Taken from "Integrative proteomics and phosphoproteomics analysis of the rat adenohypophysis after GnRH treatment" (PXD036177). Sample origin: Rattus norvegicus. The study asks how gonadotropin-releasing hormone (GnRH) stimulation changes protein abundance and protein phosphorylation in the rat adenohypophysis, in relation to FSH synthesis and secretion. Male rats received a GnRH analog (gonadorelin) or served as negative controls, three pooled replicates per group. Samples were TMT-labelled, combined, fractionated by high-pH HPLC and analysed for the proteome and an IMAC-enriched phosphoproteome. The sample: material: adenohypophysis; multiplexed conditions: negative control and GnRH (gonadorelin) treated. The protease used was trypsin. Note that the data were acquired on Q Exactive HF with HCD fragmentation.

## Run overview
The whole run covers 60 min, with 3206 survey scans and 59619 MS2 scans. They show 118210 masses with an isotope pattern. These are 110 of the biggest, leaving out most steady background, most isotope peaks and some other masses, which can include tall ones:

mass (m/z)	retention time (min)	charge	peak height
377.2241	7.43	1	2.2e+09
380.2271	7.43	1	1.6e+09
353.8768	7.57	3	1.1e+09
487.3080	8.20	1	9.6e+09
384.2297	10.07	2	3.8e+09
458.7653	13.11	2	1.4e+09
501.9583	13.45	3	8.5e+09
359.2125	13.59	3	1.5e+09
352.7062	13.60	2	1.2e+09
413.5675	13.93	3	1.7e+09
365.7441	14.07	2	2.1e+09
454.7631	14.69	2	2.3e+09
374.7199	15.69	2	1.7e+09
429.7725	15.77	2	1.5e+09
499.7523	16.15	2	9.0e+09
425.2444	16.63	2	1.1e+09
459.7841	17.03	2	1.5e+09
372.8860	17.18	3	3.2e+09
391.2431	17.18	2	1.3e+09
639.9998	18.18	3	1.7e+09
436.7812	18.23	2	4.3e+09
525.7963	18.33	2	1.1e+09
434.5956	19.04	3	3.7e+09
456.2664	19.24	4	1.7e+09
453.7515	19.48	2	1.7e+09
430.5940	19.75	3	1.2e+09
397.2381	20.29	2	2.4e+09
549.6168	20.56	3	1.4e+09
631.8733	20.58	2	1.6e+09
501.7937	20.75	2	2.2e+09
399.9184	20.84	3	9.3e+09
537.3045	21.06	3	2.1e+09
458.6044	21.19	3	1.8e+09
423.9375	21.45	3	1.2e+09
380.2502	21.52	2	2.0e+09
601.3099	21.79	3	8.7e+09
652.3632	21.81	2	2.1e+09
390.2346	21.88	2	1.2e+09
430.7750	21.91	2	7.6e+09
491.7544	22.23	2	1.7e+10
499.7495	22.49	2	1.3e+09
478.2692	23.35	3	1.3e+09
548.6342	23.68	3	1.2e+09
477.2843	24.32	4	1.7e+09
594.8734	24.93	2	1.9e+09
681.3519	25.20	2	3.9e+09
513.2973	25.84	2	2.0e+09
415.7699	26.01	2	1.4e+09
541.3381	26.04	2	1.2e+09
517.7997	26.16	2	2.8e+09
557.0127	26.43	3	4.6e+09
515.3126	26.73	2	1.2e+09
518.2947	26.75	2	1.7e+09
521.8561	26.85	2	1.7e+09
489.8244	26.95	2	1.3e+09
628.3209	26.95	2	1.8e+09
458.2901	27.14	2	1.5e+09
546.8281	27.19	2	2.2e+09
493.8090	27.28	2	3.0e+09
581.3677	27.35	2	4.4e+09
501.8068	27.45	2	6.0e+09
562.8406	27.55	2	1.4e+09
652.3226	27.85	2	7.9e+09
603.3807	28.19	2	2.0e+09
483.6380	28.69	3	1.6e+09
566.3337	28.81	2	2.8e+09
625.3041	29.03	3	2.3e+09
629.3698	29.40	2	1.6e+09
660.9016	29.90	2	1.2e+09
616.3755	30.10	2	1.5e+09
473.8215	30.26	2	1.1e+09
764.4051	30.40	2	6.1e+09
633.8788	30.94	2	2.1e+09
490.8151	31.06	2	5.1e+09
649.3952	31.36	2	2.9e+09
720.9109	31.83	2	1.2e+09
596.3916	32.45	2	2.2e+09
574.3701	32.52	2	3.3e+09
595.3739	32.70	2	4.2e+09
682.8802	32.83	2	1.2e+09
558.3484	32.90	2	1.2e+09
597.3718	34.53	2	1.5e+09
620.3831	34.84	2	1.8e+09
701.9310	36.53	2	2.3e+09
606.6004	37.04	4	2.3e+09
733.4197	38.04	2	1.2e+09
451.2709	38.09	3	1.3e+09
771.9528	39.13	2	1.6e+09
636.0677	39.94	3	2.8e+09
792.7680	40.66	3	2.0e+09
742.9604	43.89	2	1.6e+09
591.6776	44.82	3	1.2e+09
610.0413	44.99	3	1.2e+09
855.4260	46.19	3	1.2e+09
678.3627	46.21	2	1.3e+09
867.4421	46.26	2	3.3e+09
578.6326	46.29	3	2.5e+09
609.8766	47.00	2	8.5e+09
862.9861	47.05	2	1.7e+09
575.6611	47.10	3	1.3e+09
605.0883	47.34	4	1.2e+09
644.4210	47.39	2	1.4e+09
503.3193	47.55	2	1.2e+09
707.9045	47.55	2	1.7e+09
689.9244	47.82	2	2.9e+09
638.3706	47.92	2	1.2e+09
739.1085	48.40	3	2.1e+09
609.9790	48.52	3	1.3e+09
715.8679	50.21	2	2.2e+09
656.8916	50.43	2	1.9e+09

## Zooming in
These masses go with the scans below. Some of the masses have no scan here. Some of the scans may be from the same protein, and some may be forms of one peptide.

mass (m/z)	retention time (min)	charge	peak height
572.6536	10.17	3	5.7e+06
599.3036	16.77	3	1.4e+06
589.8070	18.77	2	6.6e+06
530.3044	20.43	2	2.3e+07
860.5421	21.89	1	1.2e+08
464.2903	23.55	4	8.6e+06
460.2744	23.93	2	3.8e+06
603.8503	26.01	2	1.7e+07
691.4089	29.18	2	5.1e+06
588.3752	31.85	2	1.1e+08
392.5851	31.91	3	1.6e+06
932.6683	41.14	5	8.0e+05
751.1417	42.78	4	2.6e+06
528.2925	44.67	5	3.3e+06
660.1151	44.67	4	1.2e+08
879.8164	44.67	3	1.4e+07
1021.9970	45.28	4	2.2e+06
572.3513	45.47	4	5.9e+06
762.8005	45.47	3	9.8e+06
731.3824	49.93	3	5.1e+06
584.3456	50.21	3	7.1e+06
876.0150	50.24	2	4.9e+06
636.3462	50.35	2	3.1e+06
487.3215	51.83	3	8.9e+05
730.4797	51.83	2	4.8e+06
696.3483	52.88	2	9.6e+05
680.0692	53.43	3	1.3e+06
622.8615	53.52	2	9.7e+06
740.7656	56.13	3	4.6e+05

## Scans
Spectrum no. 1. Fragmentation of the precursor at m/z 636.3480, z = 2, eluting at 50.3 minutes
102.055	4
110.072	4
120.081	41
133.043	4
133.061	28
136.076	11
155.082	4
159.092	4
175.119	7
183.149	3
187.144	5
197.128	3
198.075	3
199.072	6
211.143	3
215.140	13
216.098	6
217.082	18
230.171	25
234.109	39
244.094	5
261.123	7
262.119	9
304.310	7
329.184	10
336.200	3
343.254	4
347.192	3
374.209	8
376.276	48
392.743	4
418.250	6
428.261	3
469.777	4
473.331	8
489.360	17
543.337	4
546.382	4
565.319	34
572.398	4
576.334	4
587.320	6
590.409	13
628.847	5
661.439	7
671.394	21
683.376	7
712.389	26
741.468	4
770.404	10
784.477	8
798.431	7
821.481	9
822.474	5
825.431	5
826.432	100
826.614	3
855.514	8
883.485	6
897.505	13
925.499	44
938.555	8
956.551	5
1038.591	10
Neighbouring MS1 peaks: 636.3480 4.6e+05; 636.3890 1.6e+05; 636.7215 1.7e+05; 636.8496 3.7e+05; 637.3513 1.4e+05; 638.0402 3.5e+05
Fragment annotation:
133.061 y1
234.109 y2
347.192 y3
418.250 b2
565.319 b3
712.389 b4
826.432 b5
925.499 b6
1038.591 b7
216.098 y2-H2O
217.082 y2-NH3
329.184 y3-H2O
798.431 a5
897.505 a6
187.144 internal-LT-CO
197.128 internal-LT-H2O
215.140 internal-LT
262.119 internal-FN
120.081 imm. F
230.171 cleaved tag
Rank 1: (tmt)-STFFNVLTN, 0.99

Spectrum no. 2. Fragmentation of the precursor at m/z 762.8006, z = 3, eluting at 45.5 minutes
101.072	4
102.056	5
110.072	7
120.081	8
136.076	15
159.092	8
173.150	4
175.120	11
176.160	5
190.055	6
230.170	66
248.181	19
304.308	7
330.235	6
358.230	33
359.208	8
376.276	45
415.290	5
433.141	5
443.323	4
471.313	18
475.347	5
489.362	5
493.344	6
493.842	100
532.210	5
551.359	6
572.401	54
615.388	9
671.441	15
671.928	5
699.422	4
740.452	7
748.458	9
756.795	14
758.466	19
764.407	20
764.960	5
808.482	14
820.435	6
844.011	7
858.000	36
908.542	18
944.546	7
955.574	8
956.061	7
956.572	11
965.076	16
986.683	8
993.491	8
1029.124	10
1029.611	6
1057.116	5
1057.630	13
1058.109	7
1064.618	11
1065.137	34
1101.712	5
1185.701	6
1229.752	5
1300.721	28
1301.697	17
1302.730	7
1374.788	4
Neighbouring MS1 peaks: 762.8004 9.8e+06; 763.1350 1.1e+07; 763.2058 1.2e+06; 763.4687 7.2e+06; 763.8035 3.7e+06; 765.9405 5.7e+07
Fragment annotation:
376.276 y1
475.347 y2
572.401 y3
986.683 y5
493.842 y5++
1101.712 y6
551.359 y6++
1229.752 y7
615.388 y7++
671.928 y8++
764.960 y9++
808.482 y10++
908.542 y12++
965.076 y13++
358.230 b1
471.313 b2
671.441 b4
758.466 b5
944.546 b6
1057.630 b7
1185.701 b8
1300.721 b9
858.000 b11++
956.061 b13++
956.572 y13-NH3++
740.452 b5-H2O
330.235 a1
443.323 a2
756.795 p-H2O+++
415.290 internal-GK(tmt)
101.072 imm. Q
159.092 imm. W
230.170 cleaved tag
Rank 1: (tmt)-QITVSWLQDGK(tmt)PVK(tmt), 0.99

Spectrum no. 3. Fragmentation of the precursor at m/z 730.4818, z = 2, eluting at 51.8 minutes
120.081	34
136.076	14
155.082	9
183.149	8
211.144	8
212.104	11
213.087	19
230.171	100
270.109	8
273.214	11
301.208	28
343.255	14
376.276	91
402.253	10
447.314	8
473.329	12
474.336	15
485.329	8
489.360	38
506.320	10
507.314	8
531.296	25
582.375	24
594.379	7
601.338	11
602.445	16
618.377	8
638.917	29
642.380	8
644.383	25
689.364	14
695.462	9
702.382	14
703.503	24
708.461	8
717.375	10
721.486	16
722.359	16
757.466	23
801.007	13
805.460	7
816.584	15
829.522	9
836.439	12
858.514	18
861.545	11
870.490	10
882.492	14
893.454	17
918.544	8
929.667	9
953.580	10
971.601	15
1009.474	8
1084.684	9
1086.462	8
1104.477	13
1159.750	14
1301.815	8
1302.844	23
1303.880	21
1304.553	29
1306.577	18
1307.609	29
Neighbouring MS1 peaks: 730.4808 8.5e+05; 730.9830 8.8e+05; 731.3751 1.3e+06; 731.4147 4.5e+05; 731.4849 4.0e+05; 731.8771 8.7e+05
Fragment annotation:
376.276 y1
489.360 y2
602.445 y3
816.584 y5
929.667 y6
1159.750 y8
301.208 b1
402.253 b2
531.296 b3
644.383 b4
757.466 b5
858.514 b6
971.601 b7
1084.684 b8
953.580 b7-H2O
273.214 a1
230.171 cleaved tag
Rank 1: (tmt)-ATELLTLLK(tmt), 0.99

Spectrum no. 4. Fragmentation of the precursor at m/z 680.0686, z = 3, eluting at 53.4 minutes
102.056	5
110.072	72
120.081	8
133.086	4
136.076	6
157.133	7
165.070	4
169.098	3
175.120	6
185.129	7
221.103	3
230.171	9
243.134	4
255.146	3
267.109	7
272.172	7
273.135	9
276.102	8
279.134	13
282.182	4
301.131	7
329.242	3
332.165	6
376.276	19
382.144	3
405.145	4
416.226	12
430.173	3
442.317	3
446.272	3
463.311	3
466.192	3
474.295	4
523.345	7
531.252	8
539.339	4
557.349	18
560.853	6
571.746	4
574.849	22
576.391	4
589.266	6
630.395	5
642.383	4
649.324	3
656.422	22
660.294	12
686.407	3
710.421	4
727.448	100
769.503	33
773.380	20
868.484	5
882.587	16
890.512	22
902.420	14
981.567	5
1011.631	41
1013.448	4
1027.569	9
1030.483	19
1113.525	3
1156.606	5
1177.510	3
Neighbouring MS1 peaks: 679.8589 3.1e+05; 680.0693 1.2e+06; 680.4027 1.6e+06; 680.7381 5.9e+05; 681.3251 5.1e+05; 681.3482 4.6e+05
Fragment annotation:
175.120 y1
446.272 y4
630.395 y6
727.448 y7
890.512 y8
1027.569 y9
1156.606 y10
329.242 b1
557.349 b3
656.422 b4
769.503 b5
882.587 b6
1011.631 b7
574.849 b8++
710.421 y7-NH3
539.339 b3-H2O
157.133 internal-AL-CO
169.098 internal-PA
185.129 internal-AL
243.134 internal-LE
267.109 internal-EH
273.135 internal-HY-CO
282.182 internal-PAL
301.131 internal-HY
430.173 internal-EHY
102.056 imm. E
110.072 imm. H
136.076 imm. Y
230.171 cleaved tag
Rank 1: (tmt)-VLDVLLEHYPALITGR, 0.99

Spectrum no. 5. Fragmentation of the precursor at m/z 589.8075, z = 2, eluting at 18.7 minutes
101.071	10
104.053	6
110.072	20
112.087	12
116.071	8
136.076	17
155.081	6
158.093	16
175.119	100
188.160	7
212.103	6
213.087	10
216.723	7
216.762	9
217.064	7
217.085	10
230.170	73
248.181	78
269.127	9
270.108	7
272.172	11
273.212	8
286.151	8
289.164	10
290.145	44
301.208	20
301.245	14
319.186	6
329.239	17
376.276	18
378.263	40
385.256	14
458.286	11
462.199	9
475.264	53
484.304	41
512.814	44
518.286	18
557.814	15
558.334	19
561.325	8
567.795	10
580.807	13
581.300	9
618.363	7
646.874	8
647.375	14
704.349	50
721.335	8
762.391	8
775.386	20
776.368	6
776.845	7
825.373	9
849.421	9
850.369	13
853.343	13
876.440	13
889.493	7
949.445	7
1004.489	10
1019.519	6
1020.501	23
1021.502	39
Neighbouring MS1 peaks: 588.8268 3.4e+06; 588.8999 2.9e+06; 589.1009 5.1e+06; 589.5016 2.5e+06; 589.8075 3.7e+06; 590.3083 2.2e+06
Fragment annotation:
175.119 y1
475.264 y4
721.335 y6
850.369 y7
329.239 b1
458.286 b2
704.349 b4
775.386 b5
876.440 b6
1004.489 b7
158.093 y1-NH3
286.151 y2-NH3
301.245 a1
561.325 a3
580.807 p-H2O++
581.300 p-NH3++
101.071 imm. Q
104.053 imm. M
112.087 imm. R-NH3
230.170 cleaved tag
Rank 1: (tmt)-VEMDATQR, 0.99

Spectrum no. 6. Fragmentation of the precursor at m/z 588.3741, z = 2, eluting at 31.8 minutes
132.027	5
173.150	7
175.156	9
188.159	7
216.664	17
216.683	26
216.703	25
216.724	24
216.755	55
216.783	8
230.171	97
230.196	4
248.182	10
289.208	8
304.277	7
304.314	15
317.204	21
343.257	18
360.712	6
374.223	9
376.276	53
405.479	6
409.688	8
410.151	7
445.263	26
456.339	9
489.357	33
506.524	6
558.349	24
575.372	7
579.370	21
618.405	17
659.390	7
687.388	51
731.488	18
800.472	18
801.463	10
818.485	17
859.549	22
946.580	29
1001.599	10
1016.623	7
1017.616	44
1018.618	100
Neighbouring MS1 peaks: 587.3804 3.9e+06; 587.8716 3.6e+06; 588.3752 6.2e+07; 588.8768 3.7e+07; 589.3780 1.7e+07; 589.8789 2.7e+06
Fragment annotation:
376.276 y1
489.357 y2
618.405 y3
731.488 y4
859.549 y6
317.204 b1
374.223 b2
445.263 b3
558.349 b4
687.388 b5
800.472 b6
289.208 a1
659.390 a5
579.370 p-H2O++
230.171 cleaved tag
Rank 1: (tmt)-SGALELK(tmt), 0.99

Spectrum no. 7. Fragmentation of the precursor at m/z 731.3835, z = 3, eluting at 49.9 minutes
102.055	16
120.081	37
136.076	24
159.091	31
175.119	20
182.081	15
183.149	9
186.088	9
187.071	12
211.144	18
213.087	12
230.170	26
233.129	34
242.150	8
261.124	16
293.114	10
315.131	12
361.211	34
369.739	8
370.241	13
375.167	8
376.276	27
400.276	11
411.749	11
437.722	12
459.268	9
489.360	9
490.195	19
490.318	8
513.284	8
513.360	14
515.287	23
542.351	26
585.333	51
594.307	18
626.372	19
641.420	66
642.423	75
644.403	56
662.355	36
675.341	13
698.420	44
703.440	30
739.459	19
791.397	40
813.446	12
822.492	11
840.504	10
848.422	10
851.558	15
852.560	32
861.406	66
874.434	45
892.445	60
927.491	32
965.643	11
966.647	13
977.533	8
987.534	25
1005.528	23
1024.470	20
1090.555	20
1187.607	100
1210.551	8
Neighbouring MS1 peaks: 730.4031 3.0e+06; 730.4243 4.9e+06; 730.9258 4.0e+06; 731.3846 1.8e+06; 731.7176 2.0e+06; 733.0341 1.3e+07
Fragment annotation:
175.119 y1
585.333 y5
698.420 y6
813.446 y7
927.491 y8
1090.555 y9
1187.607 y10
594.307 y10++
361.211 b1
515.287 b3
662.355 b4
791.397 b5
892.445 b6
1005.528 b7
874.434 b6-H2O
977.533 a7
183.149 internal-IP-CO
211.144 internal-IP
233.129 internal-PY-CO
261.124 internal-PY
375.167 internal-PYN
490.195 internal-PYND
102.055 imm. E
120.081 imm. F
136.076 imm. Y
230.170 cleaved tag
Rank 1: (tmt)-MPGFETIPYNDLPALER, 0.99

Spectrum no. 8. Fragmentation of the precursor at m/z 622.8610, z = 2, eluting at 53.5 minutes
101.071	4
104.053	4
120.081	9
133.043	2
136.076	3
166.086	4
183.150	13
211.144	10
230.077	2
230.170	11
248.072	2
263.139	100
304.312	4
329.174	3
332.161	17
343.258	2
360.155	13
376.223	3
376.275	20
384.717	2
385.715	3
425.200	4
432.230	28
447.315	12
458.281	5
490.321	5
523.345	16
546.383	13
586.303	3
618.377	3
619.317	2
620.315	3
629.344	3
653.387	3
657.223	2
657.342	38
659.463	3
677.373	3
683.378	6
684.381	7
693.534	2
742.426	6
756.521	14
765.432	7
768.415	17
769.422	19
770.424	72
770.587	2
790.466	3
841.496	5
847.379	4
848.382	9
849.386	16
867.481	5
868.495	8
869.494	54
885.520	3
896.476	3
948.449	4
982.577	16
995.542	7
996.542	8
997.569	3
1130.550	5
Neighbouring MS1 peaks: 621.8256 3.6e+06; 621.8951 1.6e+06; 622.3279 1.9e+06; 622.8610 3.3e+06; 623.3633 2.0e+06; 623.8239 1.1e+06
Fragment annotation:
166.086 y1
263.139 y2
376.223 y3
432.230 b2
586.303 b4
657.342 b5
770.424 b6
869.494 b7
982.577 b8
629.344 a5
742.426 a6
841.496 a7
183.150 internal-IP-CO
211.144 internal-IP
120.081 imm. F
230.170 cleaved tag
Rank 1: (tmt)-SDPGALVIPF, 0.99

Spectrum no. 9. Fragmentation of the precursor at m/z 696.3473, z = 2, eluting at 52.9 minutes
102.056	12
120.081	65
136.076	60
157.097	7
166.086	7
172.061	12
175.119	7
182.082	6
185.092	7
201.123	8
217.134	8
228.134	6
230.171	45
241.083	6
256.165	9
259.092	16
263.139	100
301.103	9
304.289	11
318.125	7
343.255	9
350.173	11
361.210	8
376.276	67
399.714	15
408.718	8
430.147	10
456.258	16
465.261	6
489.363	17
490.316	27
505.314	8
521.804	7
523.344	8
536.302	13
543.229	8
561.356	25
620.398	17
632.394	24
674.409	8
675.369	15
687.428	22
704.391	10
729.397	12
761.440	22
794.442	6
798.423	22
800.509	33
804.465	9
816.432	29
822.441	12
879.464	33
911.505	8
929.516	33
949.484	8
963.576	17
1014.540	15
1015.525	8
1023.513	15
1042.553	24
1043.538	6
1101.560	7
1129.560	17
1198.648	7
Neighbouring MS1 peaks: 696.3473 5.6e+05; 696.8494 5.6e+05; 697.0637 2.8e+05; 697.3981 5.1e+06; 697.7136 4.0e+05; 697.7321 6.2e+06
Fragment annotation:
166.086 y1
263.139 y2
350.173 y3
361.210 b1
675.369 b5
822.441 b6
879.464 b7
1129.560 b9
794.442 a6
1101.560 a9
120.081 imm. F
136.076 imm. Y
230.171 cleaved tag
Rank 1: (tmt)-MLSGGFGYSPF, 0.99

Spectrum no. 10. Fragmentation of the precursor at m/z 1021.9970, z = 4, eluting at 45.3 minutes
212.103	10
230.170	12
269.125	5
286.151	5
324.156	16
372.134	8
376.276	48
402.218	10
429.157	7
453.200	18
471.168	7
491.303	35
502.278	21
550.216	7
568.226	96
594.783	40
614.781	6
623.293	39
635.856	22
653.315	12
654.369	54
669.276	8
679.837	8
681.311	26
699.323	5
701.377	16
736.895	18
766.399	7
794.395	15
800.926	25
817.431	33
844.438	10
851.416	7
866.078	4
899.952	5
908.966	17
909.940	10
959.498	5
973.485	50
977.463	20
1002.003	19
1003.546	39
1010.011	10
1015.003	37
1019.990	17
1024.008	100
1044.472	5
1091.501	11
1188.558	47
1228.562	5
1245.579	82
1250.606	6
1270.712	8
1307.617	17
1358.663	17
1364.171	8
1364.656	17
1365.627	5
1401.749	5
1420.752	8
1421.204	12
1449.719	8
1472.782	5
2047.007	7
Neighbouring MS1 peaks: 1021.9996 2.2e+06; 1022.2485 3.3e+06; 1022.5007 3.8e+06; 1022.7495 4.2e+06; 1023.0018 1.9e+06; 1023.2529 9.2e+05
Fragment annotation:
376.276 y1
491.303 y2
654.369 y3
817.431 y4
977.463 y5
1091.501 y6
1188.558 y7
594.783 y7++
1245.579 y8
623.293 y8++
1358.663 y9
679.837 y9++
1019.990 y15++
402.218 b2
1003.546 b5
502.278 b5++
1270.712 b8
635.856 b8++
1401.749 b9
701.377 b9++
1472.782 b10
736.895 b10++
800.926 b11++
844.438 b12++
908.966 b13++
973.485 b14++
2047.007 b15
1024.008 b15++
1307.617 b20++
1364.171 b21++
1228.562 y8-NH3
614.781 y8-NH3++
899.952 b13-H2O++
1015.003 b15-H2O++
212.103 internal-PN
269.125 internal-GPN
324.156 internal-PPE
372.134 internal-PNC(cam)
429.157 internal-GPNC(cam)
453.200 internal-PPEE
568.226 internal-PPEED
681.311 internal-PPEEDL
230.170 cleaved tag
Rank 1: (tmt)-GDEK(tmt)DPAVMAQSEETPPEEDLLGPNC(cam)YYDK(tmt), 0.99

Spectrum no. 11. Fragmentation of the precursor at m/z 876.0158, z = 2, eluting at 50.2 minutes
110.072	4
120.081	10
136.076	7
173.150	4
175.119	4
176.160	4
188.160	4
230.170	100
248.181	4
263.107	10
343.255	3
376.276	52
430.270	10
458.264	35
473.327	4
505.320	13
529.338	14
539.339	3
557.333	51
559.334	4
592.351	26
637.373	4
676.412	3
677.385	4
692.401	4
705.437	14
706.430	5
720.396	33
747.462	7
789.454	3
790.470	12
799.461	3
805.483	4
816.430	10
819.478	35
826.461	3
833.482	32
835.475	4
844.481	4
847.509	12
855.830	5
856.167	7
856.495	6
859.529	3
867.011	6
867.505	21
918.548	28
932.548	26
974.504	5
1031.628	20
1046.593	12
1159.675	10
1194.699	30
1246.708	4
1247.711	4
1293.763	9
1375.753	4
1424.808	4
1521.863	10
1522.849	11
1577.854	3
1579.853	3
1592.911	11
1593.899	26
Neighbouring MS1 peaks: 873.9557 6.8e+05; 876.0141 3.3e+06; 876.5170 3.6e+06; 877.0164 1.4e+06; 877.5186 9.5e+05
Fragment annotation:
376.276 y1
505.320 y2
592.351 y3
705.437 y4
819.478 y5
918.548 y6
1031.628 y7
1194.699 y8
1293.763 y9
1424.808 y10
458.264 b2
557.333 b3
720.396 b4
833.482 b5
932.548 b6
1046.593 b7
1159.675 b8
1246.708 b9
1375.753 b10
430.270 a2
529.338 a3
692.401 a4
805.483 a5
867.011 p-H2O++
867.505 p-NH3++
136.076 imm. Y
230.170 cleaved tag
1247.711 b9 isotope
Rank 1: (tmt)-PMVYLVNLSEK(tmt), 0.99

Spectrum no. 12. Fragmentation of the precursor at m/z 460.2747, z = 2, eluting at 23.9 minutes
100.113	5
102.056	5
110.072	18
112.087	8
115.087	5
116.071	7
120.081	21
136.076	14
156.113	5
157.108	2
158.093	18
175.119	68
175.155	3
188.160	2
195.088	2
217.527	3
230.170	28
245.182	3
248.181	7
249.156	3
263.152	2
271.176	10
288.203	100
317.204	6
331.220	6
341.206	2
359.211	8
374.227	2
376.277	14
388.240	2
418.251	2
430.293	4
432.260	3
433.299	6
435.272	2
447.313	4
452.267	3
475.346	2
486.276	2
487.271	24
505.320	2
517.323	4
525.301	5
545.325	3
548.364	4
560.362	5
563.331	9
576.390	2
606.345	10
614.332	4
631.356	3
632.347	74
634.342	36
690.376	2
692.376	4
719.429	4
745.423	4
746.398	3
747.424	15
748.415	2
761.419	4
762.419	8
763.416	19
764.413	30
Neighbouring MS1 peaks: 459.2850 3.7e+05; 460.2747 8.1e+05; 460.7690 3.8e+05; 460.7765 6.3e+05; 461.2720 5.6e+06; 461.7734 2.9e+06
Fragment annotation: nothing assigned
Rank 1: unassigned

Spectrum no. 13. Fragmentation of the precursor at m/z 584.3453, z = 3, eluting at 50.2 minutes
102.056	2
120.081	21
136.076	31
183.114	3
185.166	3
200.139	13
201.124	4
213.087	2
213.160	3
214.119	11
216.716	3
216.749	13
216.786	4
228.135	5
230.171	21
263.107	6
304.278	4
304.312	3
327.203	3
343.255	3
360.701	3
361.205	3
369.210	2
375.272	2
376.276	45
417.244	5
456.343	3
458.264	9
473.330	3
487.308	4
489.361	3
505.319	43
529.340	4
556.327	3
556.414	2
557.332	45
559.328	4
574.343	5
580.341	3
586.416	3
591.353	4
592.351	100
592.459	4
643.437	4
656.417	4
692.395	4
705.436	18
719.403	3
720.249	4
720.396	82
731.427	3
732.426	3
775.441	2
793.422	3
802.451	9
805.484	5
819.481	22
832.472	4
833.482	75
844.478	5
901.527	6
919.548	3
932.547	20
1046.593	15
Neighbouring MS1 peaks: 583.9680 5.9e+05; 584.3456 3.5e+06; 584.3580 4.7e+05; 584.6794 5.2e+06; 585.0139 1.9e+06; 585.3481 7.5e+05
Same neutral mass as scan 11, in a different charge state and at about the same time. Recurring here: that scan's b5, b6, b7, y1, y2, y3, y4 and y5.
Fragment annotation:
376.276 y1
505.319 y2
592.351 y3
705.436 y4
819.481 y5
458.264 b2
557.332 b3
720.396 b4
833.482 b5
932.547 b6
1046.593 b7
487.308 y2-H2O
574.343 y3-H2O
802.451 y5-NH3
901.527 y6-NH3
529.340 a3
805.484 a5
183.114 internal-LS-H2O
185.166 internal-LV-CO
200.139 internal-NL-CO
201.124 internal-LS
213.160 internal-LV
214.119 internal-VN
228.135 internal-NL
327.203 internal-LVN
102.056 imm. E
136.076 imm. Y
230.171 cleaved tag
Rank 1: (tmt)-PMVYLVNLSEK(tmt), 0.99

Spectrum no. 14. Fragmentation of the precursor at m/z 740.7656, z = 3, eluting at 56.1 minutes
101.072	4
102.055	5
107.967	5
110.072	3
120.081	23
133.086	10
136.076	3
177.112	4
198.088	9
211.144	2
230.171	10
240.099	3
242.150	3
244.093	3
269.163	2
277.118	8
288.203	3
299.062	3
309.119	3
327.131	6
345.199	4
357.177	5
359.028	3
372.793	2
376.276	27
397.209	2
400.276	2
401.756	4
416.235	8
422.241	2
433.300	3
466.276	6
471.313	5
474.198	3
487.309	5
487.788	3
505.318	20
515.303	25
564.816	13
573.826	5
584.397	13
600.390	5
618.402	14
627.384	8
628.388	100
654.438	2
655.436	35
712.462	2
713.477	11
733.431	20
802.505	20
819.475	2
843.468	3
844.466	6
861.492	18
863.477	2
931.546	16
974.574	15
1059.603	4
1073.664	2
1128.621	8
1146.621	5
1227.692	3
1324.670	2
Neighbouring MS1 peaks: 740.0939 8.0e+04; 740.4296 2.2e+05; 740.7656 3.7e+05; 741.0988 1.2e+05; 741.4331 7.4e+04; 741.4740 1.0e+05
Fragment annotation:
376.276 y1
505.318 y2
618.402 y3
733.431 y4
861.492 y5
974.574 y6
487.788 y6++
400.276 b2
471.313 b3
584.397 b4
655.436 b5
802.505 b6
931.546 b7
1059.603 b8
487.309 y2-H2O
600.390 y3-H2O
844.466 y5-NH3
422.241 y5-H2O++
1128.621 b9-H2O
1227.692 b10-H2O
242.150 internal-LQ
244.093 internal-QD
277.118 internal-FE
357.177 internal-LQD
101.072 imm. Q
102.055 imm. E
120.081 imm. F
230.171 cleaved tag
Rank 1: (tmt)-VAALAFEQSVLQDLEK(tmt) isolated at M+1, 0.99

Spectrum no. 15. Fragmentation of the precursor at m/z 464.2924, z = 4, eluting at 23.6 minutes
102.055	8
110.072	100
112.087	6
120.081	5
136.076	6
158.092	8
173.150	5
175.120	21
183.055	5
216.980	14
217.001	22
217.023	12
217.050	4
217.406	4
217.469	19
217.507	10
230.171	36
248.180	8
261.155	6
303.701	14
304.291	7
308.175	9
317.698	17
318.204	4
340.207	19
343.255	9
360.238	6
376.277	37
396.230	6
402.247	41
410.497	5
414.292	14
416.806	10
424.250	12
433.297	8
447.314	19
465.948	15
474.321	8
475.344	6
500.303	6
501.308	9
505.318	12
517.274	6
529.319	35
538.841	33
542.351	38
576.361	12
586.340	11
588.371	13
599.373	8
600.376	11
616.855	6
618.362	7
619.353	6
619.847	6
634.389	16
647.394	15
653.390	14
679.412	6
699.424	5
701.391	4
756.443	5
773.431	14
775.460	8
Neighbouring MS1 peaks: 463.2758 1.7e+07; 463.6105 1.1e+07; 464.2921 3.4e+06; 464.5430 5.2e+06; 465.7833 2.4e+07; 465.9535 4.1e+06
Fragment annotation:
376.277 y1
416.806 y3++
474.321 y4++
538.841 y5++
588.371 y6++
343.255 b1
414.292 b2
542.351 b3
679.412 b4
340.207 b4++
102.055 imm. E
110.072 imm. H
230.171 cleaved tag
Rank 1: (tmt)-IAQHVEDVK(tmt)K(tmt), 0.99

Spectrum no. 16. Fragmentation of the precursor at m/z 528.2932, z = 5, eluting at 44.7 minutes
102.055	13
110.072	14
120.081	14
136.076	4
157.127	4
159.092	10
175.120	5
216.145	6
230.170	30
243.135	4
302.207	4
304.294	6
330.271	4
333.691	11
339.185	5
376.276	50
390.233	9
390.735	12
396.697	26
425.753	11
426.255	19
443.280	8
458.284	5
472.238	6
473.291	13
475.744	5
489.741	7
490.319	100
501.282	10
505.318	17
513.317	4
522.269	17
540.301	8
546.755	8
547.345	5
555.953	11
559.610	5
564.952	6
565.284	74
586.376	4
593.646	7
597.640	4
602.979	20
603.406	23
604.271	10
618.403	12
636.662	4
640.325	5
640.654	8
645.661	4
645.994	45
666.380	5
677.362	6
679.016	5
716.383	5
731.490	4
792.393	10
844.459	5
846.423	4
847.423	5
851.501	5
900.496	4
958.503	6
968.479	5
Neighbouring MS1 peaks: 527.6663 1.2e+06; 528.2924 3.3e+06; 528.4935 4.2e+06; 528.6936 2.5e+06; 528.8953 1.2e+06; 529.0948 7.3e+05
Fragment annotation:
376.276 y1
490.319 y2
603.406 y3
302.207 y3++
540.301 b2
677.362 b3
339.185 b3++
792.393 b4
396.697 b4++
489.741 b5++
546.755 b6++
604.271 b7++
522.269 b8+++
847.423 b9++
565.284 b9+++
602.979 b10+++
968.479 b11++
645.994 b11+++
679.016 b12+++
473.291 y2-NH3
586.376 y3-NH3
243.135 internal-EI
716.383 internal-NDK(tmt)E
102.055 imm. E
110.072 imm. H
120.081 imm. F
136.076 imm. Y
159.092 imm. W
230.170 cleaved tag
Rank 1: (tmt)-FYHDWNDK(tmt)EIEVLNK(tmt), 0.99

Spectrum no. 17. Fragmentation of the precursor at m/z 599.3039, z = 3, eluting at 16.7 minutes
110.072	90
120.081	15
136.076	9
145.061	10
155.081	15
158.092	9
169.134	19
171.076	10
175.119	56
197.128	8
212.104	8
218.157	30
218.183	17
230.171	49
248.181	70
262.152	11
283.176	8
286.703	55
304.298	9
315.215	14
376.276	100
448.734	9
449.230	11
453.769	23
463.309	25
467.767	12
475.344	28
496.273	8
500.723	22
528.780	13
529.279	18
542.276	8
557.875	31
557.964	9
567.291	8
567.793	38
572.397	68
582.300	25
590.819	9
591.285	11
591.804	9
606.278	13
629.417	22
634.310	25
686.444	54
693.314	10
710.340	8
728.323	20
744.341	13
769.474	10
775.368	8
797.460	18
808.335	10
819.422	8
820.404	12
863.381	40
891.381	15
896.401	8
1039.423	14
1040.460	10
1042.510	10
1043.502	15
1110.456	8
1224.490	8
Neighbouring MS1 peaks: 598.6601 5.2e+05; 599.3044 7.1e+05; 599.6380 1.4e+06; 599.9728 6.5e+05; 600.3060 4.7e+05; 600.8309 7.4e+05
Fragment annotation:
376.276 y1
475.344 y2
572.397 y3
286.703 y3++
629.417 y4
315.215 y4++
686.444 y5
710.340 y13++
606.278 b3
693.314 b4
808.335 b5
1039.423 b8
1110.456 b9
1224.490 b11
797.460 y7-NH3
542.276 b3-CH4SO
744.341 b5-CH4SO
212.104 internal-GGP
230.171 cleaved tag
Rank 1: (tmt)-M(ox)NDSN(deam)SSGAGGPVK(tmt), 0.98

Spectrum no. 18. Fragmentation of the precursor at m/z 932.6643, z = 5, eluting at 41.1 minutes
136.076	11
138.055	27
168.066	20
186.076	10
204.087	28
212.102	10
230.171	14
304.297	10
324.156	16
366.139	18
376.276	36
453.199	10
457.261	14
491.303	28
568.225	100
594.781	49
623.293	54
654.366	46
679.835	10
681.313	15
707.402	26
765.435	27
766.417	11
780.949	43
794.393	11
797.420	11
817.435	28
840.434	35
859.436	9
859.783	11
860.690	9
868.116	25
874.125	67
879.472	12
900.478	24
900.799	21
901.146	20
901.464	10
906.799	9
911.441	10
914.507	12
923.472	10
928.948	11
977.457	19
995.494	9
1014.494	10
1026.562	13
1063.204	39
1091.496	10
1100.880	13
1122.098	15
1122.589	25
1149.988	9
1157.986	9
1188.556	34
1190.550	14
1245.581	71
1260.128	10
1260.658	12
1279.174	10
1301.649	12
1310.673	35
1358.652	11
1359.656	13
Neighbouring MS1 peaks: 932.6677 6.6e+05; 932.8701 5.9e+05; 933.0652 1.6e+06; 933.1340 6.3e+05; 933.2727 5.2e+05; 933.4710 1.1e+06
Fragment annotation:
376.276 y1
491.303 y2
654.366 y3
817.435 y4
977.457 y5
1091.496 y6
1188.556 y7
594.781 y7++
1245.581 y8
623.293 y8++
1358.652 y9
679.835 y9++
780.949 b8++
797.420 b16+++
1260.128 b17++
840.434 b17+++
1310.673 b18++
874.125 b18+++
1063.204 b23+++
1100.880 b24+++
1190.550 y18-H2O++
1122.098 b15-H2O++
1122.589 b15-NH3++
1301.649 b18-H2O++
212.102 internal-PN
324.156 internal-PPE
453.199 internal-PPEE
568.225 internal-PPEED
681.313 internal-PPEEDL
136.076 imm. Y
230.171 cleaved tag
1359.656 y9 isotope
Rank 1: (tmt)-AEK(tmt)GDEK(tmt)DPAVM(ox)AQSEETPPEEDLLGPNC(cam)YYDK(tmt) isolated at M+1, 0.65 or (tmt)-AEK(tmt)GDEK(tmt)DPAVM(ox)AQ(deam)SEETPPEEDLLGPNC(cam)YYDK(tmt), 0.10
A deamidated peptide is hard to tell from a heavier isotope of the unmodified one.

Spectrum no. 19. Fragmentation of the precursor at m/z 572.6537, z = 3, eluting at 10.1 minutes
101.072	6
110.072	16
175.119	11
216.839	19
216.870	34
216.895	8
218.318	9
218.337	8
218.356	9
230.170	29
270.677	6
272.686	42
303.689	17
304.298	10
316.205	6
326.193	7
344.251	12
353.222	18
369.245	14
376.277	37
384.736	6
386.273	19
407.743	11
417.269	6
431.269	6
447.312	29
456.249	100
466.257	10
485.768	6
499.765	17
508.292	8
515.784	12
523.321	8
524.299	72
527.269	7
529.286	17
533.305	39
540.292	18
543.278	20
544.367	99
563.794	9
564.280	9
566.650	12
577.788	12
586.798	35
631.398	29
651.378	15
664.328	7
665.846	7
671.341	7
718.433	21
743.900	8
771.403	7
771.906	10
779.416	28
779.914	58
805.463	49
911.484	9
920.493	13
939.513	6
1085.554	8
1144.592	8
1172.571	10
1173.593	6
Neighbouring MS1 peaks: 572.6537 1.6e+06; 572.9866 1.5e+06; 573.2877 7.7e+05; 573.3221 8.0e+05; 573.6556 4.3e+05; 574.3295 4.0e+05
Fragment annotation:
376.277 y1
447.312 y2
544.367 y3
272.686 y3++
631.398 y4
316.205 y4++
718.433 y5
805.463 y6
920.493 y7
665.846 y11++
386.273 b1
270.677 b3++
911.484 b6
456.249 b6++
499.765 b7++
1085.554 b8
543.278 b8++
586.798 b9++
523.321 b3-NH3
651.378 b4-NH3
326.193 b4-NH3++
577.788 b9-H2O++
566.650 p-H2O+++
101.072 imm. Q
230.170 cleaved tag
Rank 1: (tmt)-RPGQQDSSSPAK(tmt), 0.99

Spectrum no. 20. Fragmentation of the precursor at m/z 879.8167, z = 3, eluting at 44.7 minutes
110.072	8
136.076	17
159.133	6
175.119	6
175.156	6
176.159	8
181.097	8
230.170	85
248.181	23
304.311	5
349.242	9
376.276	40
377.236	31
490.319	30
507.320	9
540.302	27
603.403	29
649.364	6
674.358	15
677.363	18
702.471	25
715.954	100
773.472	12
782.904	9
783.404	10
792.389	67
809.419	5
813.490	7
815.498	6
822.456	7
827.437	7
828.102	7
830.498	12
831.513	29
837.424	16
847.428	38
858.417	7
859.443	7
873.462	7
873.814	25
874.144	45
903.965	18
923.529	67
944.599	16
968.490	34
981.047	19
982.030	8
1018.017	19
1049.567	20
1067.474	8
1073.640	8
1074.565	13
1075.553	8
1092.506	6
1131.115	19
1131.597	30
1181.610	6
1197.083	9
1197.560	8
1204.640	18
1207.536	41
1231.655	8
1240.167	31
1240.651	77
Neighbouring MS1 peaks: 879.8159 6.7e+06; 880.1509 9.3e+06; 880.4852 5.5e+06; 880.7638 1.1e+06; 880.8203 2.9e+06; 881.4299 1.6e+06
The same neutral mass as scan 16, at another charge and at about the same time. Shared peaks include that scan's b2, b3, b4, b9++, b11++, y1, y2 and y3.
Fragment annotation:
376.276 y1
490.319 y2
603.403 y3
702.471 y4
831.513 y5
944.599 y6
1073.640 y7
715.954 y8++
773.472 y9++
830.498 y10++
923.529 y11++
981.047 y12++
1049.567 y13++
1131.115 y14++
377.236 b1
540.302 b2
677.363 b3
792.389 b4
1092.506 b6
1207.536 b7
782.904 b8++
847.428 b9++
903.965 b10++
968.490 b11++
1018.017 b12++
1074.565 b13++
1131.597 b14++
349.242 a1
649.364 a3
873.814 p-H2O+++
874.144 p-NH3+++
110.072 imm. H
136.076 imm. Y
230.170 cleaved tag
783.404 b8++ isotope
Rank 1: (tmt)-FYHDWNDK(tmt)EIEVLNK(tmt), 0.99

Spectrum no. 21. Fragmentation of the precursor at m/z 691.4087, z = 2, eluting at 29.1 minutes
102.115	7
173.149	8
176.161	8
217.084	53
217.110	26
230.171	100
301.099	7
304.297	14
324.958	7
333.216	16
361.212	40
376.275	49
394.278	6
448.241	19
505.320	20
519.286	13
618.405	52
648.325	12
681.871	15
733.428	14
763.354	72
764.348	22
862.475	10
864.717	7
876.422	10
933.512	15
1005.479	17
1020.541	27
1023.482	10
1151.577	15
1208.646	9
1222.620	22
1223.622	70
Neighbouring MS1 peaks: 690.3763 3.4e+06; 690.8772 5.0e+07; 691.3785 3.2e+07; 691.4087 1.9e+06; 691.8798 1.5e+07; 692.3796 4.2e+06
Fragment annotation: nothing assigned
Rank 1: unknown
A peptide near this m/z would explain some peaks: (tmt)-MSAEDIEK(tmt) (2+), giving y1 376.275, b2 448.241, y2 505.320, y3 618.405, b4 648.325, y4 733.428, b5 763.354, y5 862.475, y6 933.512, b7 1005.479, y7 1020.541

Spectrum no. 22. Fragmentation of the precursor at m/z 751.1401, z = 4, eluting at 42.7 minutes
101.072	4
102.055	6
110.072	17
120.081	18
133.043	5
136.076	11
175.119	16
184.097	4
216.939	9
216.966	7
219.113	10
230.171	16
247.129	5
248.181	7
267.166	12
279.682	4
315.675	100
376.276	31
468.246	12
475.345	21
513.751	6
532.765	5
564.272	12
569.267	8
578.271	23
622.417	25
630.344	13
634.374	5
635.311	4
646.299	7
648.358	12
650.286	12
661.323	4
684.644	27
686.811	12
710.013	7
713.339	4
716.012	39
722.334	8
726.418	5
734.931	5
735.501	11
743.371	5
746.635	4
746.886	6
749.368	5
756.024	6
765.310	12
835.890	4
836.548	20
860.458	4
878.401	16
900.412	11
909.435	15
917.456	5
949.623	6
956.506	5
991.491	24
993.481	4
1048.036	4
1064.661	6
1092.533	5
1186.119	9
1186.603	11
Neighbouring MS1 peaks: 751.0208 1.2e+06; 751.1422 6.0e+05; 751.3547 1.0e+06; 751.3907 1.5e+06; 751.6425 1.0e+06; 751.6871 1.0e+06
Fragment annotation:
376.276 y1
475.345 y2
622.417 y3
735.501 y4
836.548 y5
949.623 y6
1064.661 y7
1186.119 y20++
630.344 b3
315.675 b3++
686.811 b11++
835.890 b14++
900.412 b15++
646.299 b16+++
684.644 b17+++
722.334 b18+++
756.024 b19+++
956.506 y15-H2O++
746.635 p-NH3++++
101.072 imm. Q
102.055 imm. E
110.072 imm. H
120.081 imm. F
230.171 cleaved tag
746.886 p-NH3++++ isotope
Rank 1: (tmt)-REN(deam)GPASEEGDLGQEHDITLFVK(tmt) isolated at M+1, 0.90

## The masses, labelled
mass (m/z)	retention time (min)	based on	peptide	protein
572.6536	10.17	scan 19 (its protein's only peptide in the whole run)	(tmt)-RPGQQDSSSPAK(tmt)	Wnk2 (rests on one peptide)
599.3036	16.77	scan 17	(tmt)-M(ox)NDSN(deam)SSGAGGPVK(tmt)	Rab8b
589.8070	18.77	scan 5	(tmt)-VEMDATQR	Slfn5
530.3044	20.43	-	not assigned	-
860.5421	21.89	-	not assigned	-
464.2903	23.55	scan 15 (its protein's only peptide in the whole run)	(tmt)-IAQHVEDVK(tmt)K(tmt)	Stx2 (rests on one peptide)
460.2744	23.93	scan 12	not assigned	-
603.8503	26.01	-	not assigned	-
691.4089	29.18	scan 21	not assigned	-
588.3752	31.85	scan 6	(tmt)-SGALELK(tmt)	Ola1
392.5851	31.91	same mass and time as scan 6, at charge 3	(tmt)-SGALELK(tmt)	Ola1
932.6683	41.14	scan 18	(tmt)-AEK(tmt)GDEK(tmt)DPAVM(ox)AQSEETPPEEDLLGPNC(cam)YYDK(tmt) isolated at M+1 (uncertain)	Lsm14b, if the peptide is right
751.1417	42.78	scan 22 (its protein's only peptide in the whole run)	(tmt)-REN(deam)GPASEEGDLGQEHDITLFVK(tmt) isolated at M+1	Clic6 (rests on one peptide)
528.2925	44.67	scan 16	(tmt)-FYHDWNDK(tmt)EIEVLNK(tmt)	Ola1
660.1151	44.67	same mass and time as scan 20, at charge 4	(tmt)-FYHDWNDK(tmt)EIEVLNK(tmt)	Ola1
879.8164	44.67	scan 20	(tmt)-FYHDWNDK(tmt)EIEVLNK(tmt)	Ola1
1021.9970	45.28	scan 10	(tmt)-GDEK(tmt)DPAVMAQSEETPPEEDLLGPNC(cam)YYDK(tmt)	Lsm14b
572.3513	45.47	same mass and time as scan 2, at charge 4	(tmt)-QITVSWLQDGK(tmt)PVK(tmt)	Igh-6
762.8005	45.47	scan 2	(tmt)-QITVSWLQDGK(tmt)PVK(tmt)	Igh-6
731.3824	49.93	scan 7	(tmt)-MPGFETIPYNDLPALER	Oat
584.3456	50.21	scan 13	(tmt)-PMVYLVNLSEK(tmt)	Ola1
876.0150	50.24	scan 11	(tmt)-PMVYLVNLSEK(tmt)	Ola1
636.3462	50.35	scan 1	(tmt)-STFFNVLTN	Ola1
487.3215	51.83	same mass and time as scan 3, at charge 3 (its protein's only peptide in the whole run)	(tmt)-ATELLTLLK(tmt)	Adaptor related protein complex 5 subunit zeta 1 (A0ABK0LWU2) (rests on one peptide)
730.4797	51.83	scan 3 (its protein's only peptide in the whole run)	(tmt)-ATELLTLLK(tmt)	Adaptor related protein complex 5 subunit zeta 1 (A0ABK0LWU2) (rests on one peptide)
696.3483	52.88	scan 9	(tmt)-MLSGGFGYSPF	Mlf2
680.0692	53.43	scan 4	(tmt)-VLDVLLEHYPALITGR	Tex10
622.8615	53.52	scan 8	(tmt)-SDPGALVIPF	Ola1
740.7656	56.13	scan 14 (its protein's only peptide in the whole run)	(tmt)-VAALAFEQSVLQDLEK(tmt) isolated at M+1	Rab36 (rests on one peptide)

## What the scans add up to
- Scans 1, 6, 8, 11, 13, 16 and 20: 5 peptides of Obg-like ATPase 1 (Ola1, A0JPJ7). These scans cover residues 36-44, 202-216, 224-234 and 254-270 of its 396 residues.